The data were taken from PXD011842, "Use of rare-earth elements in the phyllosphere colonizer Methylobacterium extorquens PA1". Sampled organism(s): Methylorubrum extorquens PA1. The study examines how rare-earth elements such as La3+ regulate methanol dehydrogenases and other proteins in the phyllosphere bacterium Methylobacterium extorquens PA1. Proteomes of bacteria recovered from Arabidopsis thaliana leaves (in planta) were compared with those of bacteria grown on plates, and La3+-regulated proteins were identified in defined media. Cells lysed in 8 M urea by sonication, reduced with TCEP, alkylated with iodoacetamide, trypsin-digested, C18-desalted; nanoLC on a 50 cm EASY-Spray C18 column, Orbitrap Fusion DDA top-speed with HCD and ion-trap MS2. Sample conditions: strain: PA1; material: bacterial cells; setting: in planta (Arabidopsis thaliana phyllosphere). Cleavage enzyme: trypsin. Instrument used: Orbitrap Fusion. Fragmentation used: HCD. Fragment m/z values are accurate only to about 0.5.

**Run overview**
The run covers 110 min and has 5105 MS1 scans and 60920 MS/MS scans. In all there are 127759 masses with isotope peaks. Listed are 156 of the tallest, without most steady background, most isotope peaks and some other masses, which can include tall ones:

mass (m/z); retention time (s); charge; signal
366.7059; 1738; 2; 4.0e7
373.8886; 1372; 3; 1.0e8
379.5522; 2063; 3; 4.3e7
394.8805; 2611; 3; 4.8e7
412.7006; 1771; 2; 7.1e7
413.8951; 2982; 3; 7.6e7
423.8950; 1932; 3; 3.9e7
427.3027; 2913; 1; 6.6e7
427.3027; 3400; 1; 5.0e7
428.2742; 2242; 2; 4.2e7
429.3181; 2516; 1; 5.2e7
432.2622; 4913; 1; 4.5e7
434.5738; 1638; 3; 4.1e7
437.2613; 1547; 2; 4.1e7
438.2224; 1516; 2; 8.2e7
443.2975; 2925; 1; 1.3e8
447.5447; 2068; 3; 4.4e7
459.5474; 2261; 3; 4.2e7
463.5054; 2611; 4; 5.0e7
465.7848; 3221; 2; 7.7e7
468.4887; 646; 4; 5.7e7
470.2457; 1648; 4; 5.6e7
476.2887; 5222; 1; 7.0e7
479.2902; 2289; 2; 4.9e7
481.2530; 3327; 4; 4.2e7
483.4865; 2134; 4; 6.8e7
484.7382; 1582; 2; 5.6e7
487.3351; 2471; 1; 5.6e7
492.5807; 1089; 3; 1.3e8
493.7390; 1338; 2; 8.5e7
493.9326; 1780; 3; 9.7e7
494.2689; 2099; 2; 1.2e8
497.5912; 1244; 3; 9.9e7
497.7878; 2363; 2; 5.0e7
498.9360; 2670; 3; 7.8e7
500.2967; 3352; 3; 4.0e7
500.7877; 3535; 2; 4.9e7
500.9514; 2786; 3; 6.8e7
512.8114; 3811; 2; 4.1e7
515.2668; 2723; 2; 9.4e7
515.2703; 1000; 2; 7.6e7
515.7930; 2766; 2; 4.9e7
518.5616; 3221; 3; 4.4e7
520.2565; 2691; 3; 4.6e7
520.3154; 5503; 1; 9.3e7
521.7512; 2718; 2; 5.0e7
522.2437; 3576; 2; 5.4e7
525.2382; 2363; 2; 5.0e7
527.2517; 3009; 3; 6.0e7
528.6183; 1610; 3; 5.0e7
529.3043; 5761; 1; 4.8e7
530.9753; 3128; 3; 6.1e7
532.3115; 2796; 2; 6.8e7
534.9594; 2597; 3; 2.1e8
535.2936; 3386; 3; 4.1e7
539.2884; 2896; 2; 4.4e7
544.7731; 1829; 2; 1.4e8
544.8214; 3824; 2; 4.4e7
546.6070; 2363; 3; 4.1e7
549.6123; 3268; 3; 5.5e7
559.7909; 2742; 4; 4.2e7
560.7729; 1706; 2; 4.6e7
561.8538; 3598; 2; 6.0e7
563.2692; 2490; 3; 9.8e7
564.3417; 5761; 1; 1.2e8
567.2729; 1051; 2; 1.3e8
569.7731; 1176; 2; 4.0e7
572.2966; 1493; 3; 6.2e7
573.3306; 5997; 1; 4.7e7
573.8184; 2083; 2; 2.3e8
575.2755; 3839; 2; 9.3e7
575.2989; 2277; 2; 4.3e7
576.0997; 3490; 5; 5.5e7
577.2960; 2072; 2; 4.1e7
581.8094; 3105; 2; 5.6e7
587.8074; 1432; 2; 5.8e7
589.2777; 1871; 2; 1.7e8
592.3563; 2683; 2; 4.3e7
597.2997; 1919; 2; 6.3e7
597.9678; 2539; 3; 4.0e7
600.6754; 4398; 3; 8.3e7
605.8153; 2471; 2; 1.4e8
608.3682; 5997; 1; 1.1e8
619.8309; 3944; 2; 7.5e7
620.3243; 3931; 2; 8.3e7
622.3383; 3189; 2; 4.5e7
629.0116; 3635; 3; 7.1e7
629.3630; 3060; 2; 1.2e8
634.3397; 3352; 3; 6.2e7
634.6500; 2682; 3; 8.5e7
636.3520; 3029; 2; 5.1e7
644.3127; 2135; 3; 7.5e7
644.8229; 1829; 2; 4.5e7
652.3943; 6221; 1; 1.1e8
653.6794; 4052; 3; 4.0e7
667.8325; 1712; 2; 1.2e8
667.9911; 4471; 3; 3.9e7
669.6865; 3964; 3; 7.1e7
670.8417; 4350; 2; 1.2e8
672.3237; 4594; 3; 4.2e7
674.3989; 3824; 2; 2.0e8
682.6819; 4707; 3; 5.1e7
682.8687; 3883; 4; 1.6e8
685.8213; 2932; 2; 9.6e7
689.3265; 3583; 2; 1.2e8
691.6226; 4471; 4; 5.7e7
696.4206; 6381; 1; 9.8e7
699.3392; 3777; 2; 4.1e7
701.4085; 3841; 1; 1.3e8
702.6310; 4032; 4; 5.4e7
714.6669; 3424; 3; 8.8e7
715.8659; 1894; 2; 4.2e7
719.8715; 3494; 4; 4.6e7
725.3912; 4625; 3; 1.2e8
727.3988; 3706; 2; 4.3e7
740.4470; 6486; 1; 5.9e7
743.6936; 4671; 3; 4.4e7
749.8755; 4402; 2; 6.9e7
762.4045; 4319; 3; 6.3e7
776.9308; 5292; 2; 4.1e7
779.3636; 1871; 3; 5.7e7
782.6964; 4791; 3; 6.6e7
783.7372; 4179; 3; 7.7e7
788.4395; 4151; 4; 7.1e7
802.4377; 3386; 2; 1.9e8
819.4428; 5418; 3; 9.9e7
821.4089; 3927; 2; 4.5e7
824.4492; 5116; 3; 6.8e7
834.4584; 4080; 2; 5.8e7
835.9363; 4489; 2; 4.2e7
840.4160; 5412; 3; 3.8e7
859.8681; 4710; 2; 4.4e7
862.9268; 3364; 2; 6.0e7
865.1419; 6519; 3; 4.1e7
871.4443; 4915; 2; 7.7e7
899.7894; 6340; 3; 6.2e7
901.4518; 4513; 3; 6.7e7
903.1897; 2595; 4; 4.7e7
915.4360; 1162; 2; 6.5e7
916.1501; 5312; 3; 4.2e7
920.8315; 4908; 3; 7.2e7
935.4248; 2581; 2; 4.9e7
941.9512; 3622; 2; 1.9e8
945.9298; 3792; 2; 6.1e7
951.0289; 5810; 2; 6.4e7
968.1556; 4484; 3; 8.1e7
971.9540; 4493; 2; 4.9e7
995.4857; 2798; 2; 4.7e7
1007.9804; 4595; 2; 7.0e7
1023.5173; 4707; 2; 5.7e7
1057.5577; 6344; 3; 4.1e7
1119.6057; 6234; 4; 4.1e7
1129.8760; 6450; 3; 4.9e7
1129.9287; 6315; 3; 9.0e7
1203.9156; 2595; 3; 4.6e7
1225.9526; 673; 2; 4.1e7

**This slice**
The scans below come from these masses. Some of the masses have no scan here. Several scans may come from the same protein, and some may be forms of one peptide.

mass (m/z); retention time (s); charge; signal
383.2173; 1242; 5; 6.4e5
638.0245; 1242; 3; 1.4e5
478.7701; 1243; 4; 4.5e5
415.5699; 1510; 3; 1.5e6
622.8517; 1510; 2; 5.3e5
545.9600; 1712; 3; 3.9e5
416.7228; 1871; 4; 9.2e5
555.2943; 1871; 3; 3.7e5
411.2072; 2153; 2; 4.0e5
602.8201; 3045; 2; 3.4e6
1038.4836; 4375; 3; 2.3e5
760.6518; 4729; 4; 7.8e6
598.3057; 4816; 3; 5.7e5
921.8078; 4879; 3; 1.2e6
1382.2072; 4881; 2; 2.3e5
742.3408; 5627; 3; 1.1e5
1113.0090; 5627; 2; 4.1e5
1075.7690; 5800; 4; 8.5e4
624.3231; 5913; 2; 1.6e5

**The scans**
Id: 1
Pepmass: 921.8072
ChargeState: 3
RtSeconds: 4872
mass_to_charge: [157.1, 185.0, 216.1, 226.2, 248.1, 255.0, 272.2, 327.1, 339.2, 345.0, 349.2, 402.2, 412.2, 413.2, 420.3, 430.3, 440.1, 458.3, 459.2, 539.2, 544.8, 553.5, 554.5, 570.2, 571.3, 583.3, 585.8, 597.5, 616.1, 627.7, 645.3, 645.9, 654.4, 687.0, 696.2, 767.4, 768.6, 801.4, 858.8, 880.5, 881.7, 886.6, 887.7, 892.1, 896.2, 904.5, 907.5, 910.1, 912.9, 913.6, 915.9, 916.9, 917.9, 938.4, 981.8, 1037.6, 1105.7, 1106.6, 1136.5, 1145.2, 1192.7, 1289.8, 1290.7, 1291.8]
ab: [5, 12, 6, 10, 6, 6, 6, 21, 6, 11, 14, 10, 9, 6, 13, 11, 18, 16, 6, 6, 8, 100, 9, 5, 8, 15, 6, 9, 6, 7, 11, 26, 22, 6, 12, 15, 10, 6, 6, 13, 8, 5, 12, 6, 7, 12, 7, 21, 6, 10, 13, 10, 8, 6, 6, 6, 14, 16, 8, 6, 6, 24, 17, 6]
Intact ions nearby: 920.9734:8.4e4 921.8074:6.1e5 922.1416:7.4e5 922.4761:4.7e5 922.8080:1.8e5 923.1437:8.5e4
Peptide: EGSAIINTTSVNADTPSPQLLAYATTK
ID confidence: very strong, 99%
From: Short-chain dehydrogenase/reductase SDR (TK0001_4670, A0A2N9AV94, Methylorubrum extorquens)
Fragment annotation:
553.5  y10++ or b6-H2O
1289.8  y12
654.4  y6
327.1  b4-H2O
1290.7  y12 iso1
458.3  b5
767.4  y7
583.3  y5
349.2  y3
1105.7  y10
880.5  y8
420.3  y4
915.9  p-H2O+++
887.7  b9
696.2  y13++
345.0  b4
430.3  a5
402.2  y4-H2O
881.7  y8 iso1
571.3  b6
687.0  y13-H2O++
248.1  y2
459.2  b5 iso1
1192.7  y11
886.6  y17-H2O++

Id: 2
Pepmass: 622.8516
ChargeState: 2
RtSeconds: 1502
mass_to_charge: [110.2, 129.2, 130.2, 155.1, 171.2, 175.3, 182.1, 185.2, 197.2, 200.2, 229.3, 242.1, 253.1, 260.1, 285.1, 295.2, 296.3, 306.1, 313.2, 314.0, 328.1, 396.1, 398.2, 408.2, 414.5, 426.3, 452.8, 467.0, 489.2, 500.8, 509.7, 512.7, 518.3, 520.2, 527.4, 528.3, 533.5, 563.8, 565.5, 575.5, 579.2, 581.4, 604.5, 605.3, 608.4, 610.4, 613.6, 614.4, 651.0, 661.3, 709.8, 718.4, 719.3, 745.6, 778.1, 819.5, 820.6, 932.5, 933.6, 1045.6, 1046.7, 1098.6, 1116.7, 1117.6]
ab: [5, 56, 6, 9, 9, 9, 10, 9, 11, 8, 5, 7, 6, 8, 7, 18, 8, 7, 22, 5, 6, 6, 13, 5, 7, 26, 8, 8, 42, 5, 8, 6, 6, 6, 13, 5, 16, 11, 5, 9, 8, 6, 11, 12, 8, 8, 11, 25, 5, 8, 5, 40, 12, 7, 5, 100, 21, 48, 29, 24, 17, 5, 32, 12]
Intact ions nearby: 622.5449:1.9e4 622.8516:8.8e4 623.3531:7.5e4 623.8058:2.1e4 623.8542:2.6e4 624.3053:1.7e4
Peptide: KAIITGGDSGIGR
ID confidence: very strong, 99%
From: Short-chain dehydrogenase/reductase SDR (TK0001_4670, A0A2N9AV94, Methylorubrum extorquens)
Fragment annotation:
819.5  y9
932.5  y10
489.2  y5
718.4  y8
1116.7  y12
933.6  y10 iso1
426.3  b4
1045.6  y11
313.2  b3
820.6  y9 iso1
295.2  b3-H2O
1046.7  y11 iso1
527.4  b5
719.3  y8 iso1
1117.6  y12 iso1
182.1  b2-H2O
175.3  y1
200.2  b2
661.3  y7
467.0  y10++
285.1  a3
328.1  y3-NH3
528.3  b5 iso1
1098.6  y12-H2O

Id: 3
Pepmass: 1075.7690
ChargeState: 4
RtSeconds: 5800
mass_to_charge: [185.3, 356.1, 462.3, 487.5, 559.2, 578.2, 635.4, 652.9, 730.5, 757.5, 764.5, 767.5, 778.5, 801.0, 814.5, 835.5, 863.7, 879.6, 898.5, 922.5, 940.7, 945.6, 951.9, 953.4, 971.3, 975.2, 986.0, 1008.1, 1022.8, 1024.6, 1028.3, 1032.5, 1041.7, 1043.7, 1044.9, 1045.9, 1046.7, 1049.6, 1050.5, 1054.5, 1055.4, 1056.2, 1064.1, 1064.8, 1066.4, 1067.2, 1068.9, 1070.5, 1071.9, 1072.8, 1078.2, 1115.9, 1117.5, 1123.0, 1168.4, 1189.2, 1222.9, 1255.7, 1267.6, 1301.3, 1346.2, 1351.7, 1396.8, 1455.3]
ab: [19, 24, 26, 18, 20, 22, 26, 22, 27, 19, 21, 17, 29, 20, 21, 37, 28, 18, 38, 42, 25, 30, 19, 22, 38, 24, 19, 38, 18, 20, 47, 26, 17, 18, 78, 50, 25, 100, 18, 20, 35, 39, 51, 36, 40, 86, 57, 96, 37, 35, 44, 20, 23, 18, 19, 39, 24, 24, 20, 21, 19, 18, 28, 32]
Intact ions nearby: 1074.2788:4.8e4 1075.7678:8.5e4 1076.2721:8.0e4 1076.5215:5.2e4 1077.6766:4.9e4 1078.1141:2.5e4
Peptide: IVDQAVEAFGRVDILVNNAAHQATFNDPEEISDEEWEK at M+1
ID confidence: weak, 55%
From: Short-chain dehydrogenase/reductase SDR (TK0001_4670, A0A2N9AV94, Methylorubrum extorquens), if the peptide is right
Fragment annotation:
922.5  y7
835.5  y6
1455.3  b27++
863.7  b16++
462.3  y3
1117.5  b21++
1267.6  b12-H2O or b24++
185.3  a2
757.5  b14++
487.5  b9++

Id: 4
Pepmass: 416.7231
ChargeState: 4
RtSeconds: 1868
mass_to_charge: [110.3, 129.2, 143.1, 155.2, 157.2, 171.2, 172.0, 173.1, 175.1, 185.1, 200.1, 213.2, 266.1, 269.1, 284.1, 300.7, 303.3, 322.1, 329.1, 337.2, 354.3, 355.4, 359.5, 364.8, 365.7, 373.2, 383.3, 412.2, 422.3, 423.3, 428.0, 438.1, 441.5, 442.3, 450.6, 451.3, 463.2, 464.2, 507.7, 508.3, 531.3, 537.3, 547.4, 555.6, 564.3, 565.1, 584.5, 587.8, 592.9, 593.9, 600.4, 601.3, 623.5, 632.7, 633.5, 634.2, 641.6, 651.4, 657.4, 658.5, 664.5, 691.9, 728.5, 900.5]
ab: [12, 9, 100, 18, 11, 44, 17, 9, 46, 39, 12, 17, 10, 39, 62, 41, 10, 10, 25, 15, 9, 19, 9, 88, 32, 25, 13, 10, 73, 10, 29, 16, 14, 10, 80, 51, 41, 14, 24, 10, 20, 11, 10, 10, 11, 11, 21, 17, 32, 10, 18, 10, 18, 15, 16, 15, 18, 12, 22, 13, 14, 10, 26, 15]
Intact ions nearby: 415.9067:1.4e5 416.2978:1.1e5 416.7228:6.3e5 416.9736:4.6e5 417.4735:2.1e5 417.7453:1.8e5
Peptide: AVLVPGNIGDAGHC[Carbamidomethyl]KR
ID confidence: very strong, 99%
From: Short-chain dehydrogenase/reductase SDR (TK0001_4670, A0A2N9AV94, Methylorubrum extorquens)
Fragment annotation:
143.1  a2
364.8  y6++
450.6  y8++
284.1  b3
175.1  y1
171.2  b2
463.2  y3
592.9  y11++
728.5  y6
507.7  y9++
657.4  y5
641.6  y12++
600.4  y4
900.5  y8
464.2  y3 iso1
383.3  b4
651.4  b7
157.2  y1-H2O
564.3  y10++
537.3  b6
303.3  y2

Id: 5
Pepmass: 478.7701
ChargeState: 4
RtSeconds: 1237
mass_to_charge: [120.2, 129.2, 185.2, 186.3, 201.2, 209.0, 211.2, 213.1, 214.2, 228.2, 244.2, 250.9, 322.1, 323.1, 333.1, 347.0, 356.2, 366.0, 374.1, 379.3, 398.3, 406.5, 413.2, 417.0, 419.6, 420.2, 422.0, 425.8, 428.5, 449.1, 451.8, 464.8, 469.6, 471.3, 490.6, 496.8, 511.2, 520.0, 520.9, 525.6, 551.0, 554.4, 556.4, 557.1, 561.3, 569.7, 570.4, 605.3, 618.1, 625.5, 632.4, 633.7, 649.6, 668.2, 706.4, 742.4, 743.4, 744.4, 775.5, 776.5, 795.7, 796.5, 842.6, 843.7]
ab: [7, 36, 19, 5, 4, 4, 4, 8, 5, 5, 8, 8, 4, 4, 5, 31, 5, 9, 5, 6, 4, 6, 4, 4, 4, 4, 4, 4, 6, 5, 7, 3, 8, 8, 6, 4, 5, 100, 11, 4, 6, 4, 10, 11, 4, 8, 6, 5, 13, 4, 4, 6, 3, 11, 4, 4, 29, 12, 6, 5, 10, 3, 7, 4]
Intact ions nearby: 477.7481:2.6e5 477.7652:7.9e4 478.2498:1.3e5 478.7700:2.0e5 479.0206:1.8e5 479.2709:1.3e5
Peptide: VKQFGSQVPMKRPGQPK
ID confidence: very strong, 99%
From: Short-chain dehydrogenase/reductase SDR (TK0001_4670, A0A2N9AV94, Methylorubrum extorquens)
Fragment annotation:
520.0  y9++
129.2  y1-H2O
347.0  y9+++
668.2  y12-H2O++ or y12-NH3++
557.1  b15+++
471.3  y8++
244.2  y2
120.2  imm. F
775.5  b7
356.2  b3
228.2  b2
742.4  b13++

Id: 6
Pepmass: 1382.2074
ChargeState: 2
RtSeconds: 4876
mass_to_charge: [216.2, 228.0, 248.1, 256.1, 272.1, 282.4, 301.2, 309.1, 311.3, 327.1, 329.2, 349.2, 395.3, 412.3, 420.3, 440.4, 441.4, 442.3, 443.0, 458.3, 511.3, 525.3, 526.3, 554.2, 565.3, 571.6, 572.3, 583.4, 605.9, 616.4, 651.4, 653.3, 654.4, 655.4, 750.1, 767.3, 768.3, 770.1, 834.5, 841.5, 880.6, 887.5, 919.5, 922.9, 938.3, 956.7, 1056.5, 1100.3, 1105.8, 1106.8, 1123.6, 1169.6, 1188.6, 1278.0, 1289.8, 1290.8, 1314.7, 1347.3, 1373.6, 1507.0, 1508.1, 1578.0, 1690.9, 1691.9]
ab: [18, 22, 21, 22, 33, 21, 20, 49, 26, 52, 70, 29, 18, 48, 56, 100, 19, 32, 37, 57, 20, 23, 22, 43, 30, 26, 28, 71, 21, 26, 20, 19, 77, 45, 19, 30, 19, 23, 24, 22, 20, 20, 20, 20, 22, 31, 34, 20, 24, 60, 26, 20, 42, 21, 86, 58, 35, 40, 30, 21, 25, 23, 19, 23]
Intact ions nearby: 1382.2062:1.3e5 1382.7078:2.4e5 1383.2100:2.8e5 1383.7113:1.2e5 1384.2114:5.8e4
The same neutral mass as scan 1, in a different charge state and at about the same time. The peaks in common include that scan's y3, y4, y5, y6, y7, y8, y10 and y12.
Peptide: EGSAIINTTSVNADTPSPQLLAYATTK
ID confidence: very strong, 99%
From: Short-chain dehydrogenase/reductase SDR (TK0001_4670, A0A2N9AV94, Methylorubrum extorquens)
Fragment annotation:
1289.8  y12
654.4  y6
583.4  y5
1290.8  y12 iso1
458.3  b5
420.3  y4
327.1  b4-H2O
1056.5  b11-NH3
565.3  y5-H2O
767.3  y7
349.2  y3
1105.8  y10
1691.9  y16 iso1
256.1  b3-H2O
248.1  y2
887.5  b9
880.6  y8
1169.6  b12-H2O
768.3  y7 iso1
1690.9  y16

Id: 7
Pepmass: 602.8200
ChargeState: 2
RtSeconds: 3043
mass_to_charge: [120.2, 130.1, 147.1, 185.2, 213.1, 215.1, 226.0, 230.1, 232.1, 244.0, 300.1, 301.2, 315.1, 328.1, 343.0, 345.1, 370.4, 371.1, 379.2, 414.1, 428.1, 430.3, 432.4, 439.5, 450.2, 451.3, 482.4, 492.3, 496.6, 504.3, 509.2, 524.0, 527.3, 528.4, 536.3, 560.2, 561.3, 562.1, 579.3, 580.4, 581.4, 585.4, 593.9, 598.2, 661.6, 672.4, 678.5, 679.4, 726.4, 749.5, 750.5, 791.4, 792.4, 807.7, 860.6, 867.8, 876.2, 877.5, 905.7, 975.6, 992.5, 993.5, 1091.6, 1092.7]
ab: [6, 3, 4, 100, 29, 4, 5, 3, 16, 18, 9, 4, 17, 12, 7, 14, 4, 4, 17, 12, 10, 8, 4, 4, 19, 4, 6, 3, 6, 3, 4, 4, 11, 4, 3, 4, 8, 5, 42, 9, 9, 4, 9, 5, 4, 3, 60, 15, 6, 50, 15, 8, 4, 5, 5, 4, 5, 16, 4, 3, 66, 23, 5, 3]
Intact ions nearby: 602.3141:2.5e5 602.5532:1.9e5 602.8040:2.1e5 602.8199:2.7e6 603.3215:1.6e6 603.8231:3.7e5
Peptide: IVDQAVEAFGR
ID confidence: very strong, 99%
From: Short-chain dehydrogenase/reductase SDR (TK0001_4670, A0A2N9AV94, Methylorubrum extorquens)
Fragment annotation:
185.2  a2
992.5  y9
678.5  y6
749.5  y7
579.3  y5
213.1  b2
993.5  y9 iso1
450.2  y4
379.2  y3
877.5  y8
232.1  y2
679.4  y6 iso1
750.5  y7 iso1
328.1  b3
527.3  b5
428.1  a4
580.4  y5 iso1
300.1  a3
593.9  p-H2O++
561.3  y5-H2O
120.2  imm. F
1091.6  y10
215.1  y2-NH3
509.2  b5-H2O
451.3  y4 iso1
528.4  b5 iso1
1092.7  y10 iso1

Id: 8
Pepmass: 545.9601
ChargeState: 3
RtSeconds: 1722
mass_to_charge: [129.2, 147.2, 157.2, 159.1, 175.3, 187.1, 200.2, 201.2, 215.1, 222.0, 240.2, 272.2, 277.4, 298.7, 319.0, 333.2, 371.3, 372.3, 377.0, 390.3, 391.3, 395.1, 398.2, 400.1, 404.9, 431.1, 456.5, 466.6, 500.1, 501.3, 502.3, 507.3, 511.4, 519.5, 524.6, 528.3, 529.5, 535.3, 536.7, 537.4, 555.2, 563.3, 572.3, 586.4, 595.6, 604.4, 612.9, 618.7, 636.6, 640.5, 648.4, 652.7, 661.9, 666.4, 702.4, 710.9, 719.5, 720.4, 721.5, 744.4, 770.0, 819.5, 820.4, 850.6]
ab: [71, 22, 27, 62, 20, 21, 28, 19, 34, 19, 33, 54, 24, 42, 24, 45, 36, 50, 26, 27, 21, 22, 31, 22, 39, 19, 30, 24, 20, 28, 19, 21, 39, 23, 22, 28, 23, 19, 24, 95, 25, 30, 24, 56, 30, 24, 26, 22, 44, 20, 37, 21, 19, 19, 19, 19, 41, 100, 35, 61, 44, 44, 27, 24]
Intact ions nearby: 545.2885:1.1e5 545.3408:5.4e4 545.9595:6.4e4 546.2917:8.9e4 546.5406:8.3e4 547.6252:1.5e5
Peptide: KAVLVPGNIGDAGHC[Carbamidomethyl]K
ID confidence: very strong, 99%
From: Short-chain dehydrogenase/reductase SDR (TK0001_4670, A0A2N9AV94, Methylorubrum extorquens)
Fragment annotation:
744.4  y7
333.2  b7++
511.4  b5
563.3  y11++
200.2  b2
501.3  y4
390.3  b8++
612.9  y12++
572.3  y5
147.2  y1

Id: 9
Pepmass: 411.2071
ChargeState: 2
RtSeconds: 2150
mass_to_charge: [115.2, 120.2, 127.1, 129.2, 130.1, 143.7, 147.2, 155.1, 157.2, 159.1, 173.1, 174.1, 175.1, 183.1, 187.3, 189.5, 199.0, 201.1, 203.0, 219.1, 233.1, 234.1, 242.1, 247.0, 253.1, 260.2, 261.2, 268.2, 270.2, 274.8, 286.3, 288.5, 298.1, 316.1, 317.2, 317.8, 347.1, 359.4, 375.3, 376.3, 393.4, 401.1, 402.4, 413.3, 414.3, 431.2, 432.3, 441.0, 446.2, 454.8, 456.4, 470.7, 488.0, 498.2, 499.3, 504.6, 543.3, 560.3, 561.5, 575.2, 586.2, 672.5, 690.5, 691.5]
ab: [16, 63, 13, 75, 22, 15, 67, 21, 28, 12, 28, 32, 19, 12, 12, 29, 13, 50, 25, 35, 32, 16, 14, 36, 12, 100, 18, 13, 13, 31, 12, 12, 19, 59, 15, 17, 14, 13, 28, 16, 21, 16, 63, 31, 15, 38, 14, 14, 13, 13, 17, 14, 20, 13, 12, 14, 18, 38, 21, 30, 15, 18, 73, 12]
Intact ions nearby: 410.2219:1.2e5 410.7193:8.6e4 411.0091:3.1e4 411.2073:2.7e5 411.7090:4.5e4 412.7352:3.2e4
Peptide: MDSIDLK
ID confidence: very strong, 99%
From: Transcriptional regulator (BK022_20520, A0A1S1P245, Methylorubrum extorquens)
Fragment annotation:
260.2  y2
690.5  y6
147.2  y1
402.4  p-H2O++
316.1  b3-H2O
247.0  b2
219.1  a2
575.2  y5
375.3  y3
242.1  y2-H2O
691.5  y6 iso1

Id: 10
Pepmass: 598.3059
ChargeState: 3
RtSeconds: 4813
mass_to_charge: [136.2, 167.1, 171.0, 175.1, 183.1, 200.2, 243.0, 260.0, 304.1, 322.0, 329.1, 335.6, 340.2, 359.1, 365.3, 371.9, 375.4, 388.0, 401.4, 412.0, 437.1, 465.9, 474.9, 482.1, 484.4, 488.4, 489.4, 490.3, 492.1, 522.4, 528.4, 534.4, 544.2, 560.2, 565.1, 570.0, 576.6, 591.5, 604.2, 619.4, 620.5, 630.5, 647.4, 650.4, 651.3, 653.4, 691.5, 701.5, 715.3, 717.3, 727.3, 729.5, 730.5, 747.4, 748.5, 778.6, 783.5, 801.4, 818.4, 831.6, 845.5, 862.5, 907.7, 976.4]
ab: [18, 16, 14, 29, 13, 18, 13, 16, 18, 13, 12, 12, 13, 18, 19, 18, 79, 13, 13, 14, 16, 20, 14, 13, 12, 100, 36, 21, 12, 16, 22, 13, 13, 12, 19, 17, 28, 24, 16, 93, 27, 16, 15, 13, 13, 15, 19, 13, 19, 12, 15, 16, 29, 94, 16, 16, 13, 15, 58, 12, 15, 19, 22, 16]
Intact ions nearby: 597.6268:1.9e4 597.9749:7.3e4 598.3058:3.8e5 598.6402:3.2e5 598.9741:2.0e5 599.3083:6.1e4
Peptide: GAIQNYTGGLAQMLAER
ID confidence: very strong, 99%
From: Short-chain dehydrogenase/reductase SDR (TK0001_4670, A0A2N9AV94, Methylorubrum extorquens)
Fragment annotation:
488.4  y4 or b10++
747.4  y6
619.4  y5
375.4  y3
818.4  y7
175.1  y1
620.5  y5 iso1
862.5  b9
136.2  imm. Y
304.1  y2
647.4  b6
653.4  b13++
484.4  b5

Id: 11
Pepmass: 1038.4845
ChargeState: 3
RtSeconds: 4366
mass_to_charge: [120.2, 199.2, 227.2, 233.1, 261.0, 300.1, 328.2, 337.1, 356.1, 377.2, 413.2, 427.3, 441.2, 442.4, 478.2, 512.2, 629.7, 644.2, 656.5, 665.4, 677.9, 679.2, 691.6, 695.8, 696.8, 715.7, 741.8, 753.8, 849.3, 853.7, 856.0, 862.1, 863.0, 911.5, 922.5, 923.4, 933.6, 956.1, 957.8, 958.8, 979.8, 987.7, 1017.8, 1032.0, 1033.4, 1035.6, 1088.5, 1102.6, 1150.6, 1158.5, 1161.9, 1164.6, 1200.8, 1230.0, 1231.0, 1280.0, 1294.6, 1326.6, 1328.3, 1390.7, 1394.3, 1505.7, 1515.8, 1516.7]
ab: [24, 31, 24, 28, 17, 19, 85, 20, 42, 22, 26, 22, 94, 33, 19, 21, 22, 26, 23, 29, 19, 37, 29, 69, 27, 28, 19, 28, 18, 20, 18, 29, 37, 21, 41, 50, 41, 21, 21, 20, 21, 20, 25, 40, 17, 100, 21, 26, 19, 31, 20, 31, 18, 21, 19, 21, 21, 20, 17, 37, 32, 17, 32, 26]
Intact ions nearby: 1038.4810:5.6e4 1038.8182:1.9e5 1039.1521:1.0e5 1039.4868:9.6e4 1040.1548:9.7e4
Peptide: VDILVNNAAHQATFNDPEEISDEEWEK
ID confidence: strong, 90%
From: Short-chain dehydrogenase/reductase SDR (TK0001_4670, A0A2N9AV94, Methylorubrum extorquens)
Fragment annotation:
1035.6  y8
441.2  b4
328.2  b3
695.8  y11++
922.5  y7
1390.7  y11
1164.6  y9
665.4  b13-H2O++
1102.6  y18++
120.2  imm. F
1326.6  b24++
853.7  b16-H2O++
1505.7  y12
1328.3  y23-H2O++

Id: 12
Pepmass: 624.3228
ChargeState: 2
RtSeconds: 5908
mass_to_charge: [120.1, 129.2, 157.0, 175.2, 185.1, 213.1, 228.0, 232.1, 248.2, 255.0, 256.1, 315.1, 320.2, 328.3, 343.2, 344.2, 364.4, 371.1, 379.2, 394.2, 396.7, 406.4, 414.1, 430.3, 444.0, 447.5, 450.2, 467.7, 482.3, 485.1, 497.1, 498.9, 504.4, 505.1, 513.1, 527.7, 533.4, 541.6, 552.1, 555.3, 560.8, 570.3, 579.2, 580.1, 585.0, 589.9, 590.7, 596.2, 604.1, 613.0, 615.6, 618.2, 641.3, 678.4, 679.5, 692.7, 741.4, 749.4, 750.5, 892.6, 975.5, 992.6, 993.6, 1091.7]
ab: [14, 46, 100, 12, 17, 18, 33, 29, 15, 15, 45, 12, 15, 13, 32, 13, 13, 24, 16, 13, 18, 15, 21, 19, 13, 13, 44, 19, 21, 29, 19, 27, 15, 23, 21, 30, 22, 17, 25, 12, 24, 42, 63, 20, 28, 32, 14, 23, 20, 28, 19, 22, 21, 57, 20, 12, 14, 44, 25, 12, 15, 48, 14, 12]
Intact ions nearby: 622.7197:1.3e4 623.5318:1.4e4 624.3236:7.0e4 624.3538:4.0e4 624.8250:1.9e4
Compared with scan 7, this peptide measures about 43.01 Da heavier. The peaks in common include scan 7's y2, y3, y4, y5, y6 and y7. Moved by the same mass: scan 7's b2 to 256.1, b3 to 371.1, b5 to 570.3.
Peptide: [Carbamyl]-IVDQAVEAFGR
ID confidence: strong, 85%
From: Short-chain dehydrogenase/reductase SDR (TK0001_4670, A0A2N9AV94, Methylorubrum extorquens)
Fragment annotation:
157.0  b1
579.2  y5
678.4  y6
129.2  a1
256.1  b2
749.4  y7
450.2  y4
570.3  b5
228.0  a2
343.2  a3
232.1  y2
750.5  y7 iso1
552.1  b5-H2O
371.1  b3
580.1  y5 iso1
679.5  y6 iso1
379.2  y3
120.1  imm. F

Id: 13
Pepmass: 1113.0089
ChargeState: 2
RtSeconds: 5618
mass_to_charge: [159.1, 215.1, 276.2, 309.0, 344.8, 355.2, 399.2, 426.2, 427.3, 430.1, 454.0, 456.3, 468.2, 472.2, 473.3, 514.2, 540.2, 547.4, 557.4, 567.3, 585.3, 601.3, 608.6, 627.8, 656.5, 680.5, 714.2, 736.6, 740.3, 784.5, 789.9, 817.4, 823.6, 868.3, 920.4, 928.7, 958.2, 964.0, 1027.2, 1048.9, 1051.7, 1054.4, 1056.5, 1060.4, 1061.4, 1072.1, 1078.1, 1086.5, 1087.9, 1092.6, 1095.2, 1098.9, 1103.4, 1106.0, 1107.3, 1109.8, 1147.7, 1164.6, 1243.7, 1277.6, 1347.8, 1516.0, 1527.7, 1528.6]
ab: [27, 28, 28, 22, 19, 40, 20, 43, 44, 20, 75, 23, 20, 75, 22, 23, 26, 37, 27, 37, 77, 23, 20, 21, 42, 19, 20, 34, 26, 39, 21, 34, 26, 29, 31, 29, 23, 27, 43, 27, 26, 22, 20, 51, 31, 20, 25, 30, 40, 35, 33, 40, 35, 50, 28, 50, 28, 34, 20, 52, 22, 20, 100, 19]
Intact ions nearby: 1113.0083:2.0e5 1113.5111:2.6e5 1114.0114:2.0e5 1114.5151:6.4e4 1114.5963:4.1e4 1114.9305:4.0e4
Peptide: EGADVLISYLDEEEDAAETR
ID confidence: strong, 90%
From: Short-chain dehydrogenase/reductase SDR (TK0001_4670, A0A2N9AV94, Methylorubrum extorquens)
Fragment annotation:
1527.7  y13
585.3  b6
472.2  b5
1277.6  y11
355.2  b4-H2O
547.4  y5
567.3  b6-H2O
1164.6  y10
920.4  y8
276.2  y2
557.4  a6
159.1  a2
473.3  b5 iso1
680.5  b7-H2O
1528.6  y13 iso1

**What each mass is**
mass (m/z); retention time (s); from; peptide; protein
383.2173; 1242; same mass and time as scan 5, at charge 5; VKQFGSQVPMKRPGQPK; Short-chain dehydrogenase/reductase SDR (A0A2N9AV94)
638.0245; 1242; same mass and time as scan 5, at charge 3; VKQFGSQVPMKRPGQPK; Short-chain dehydrogenase/reductase SDR (A0A2N9AV94)
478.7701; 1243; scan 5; VKQFGSQVPMKRPGQPK; Short-chain dehydrogenase/reductase SDR (A0A2N9AV94)
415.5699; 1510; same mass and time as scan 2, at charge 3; KAIITGGDSGIGR; Short-chain dehydrogenase/reductase SDR (A0A2N9AV94)
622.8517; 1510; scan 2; KAIITGGDSGIGR; Short-chain dehydrogenase/reductase SDR (A0A2N9AV94)
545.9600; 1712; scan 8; KAVLVPGNIGDAGHC[Carbamidomethyl]K; Short-chain dehydrogenase/reductase SDR (A0A2N9AV94)
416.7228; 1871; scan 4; AVLVPGNIGDAGHC[Carbamidomethyl]KR; Short-chain dehydrogenase/reductase SDR (A0A2N9AV94)
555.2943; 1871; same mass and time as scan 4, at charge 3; AVLVPGNIGDAGHC[Carbamidomethyl]KR; Short-chain dehydrogenase/reductase SDR (A0A2N9AV94)
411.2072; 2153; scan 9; MDSIDLK; Transcriptional regulator (A0A1S1P245)
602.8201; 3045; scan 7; IVDQAVEAFGR; Short-chain dehydrogenase/reductase SDR (A0A2N9AV94)
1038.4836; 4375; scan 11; VDILVNNAAHQATFNDPEEISDEEWEK; Short-chain dehydrogenase/reductase SDR (A0A2N9AV94)
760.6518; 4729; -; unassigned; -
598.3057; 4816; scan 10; GAIQNYTGGLAQMLAER; Short-chain dehydrogenase/reductase SDR (A0A2N9AV94)
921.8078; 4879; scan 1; EGSAIINTTSVNADTPSPQLLAYATTK; Short-chain dehydrogenase/reductase SDR (A0A2N9AV94)
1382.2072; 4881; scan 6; EGSAIINTTSVNADTPSPQLLAYATTK; Short-chain dehydrogenase/reductase SDR (A0A2N9AV94)
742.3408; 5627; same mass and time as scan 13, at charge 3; EGADVLISYLDEEEDAAETR; Short-chain dehydrogenase/reductase SDR (A0A2N9AV94)
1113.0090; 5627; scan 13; EGADVLISYLDEEEDAAETR; Short-chain dehydrogenase/reductase SDR (A0A2N9AV94)
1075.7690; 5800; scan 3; IVDQAVEAFGRVDILVNNAAHQATFNDPEEISDEEWEK at M+1 (uncertain); Short-chain dehydrogenase/reductase SDR (A0A2N9AV94), if the peptide is right
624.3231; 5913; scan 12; [Carbamyl]-IVDQAVEAFGR; Short-chain dehydrogenase/reductase SDR (A0A2N9AV94)

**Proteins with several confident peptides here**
- Scans 1, 2, 4, 5, 6, 7, 8, 10, 11, 12 and 13: 9 peptides of Short-chain dehydrogenase/reductase SDR (TK0001_4670, A0A2N9AV94, Methylorubrum extorquens). These scans cover residues 44-56, 65-84, 93-147, 169-212 and 238-254 of its 285 residues. Scan 3 may belong here too.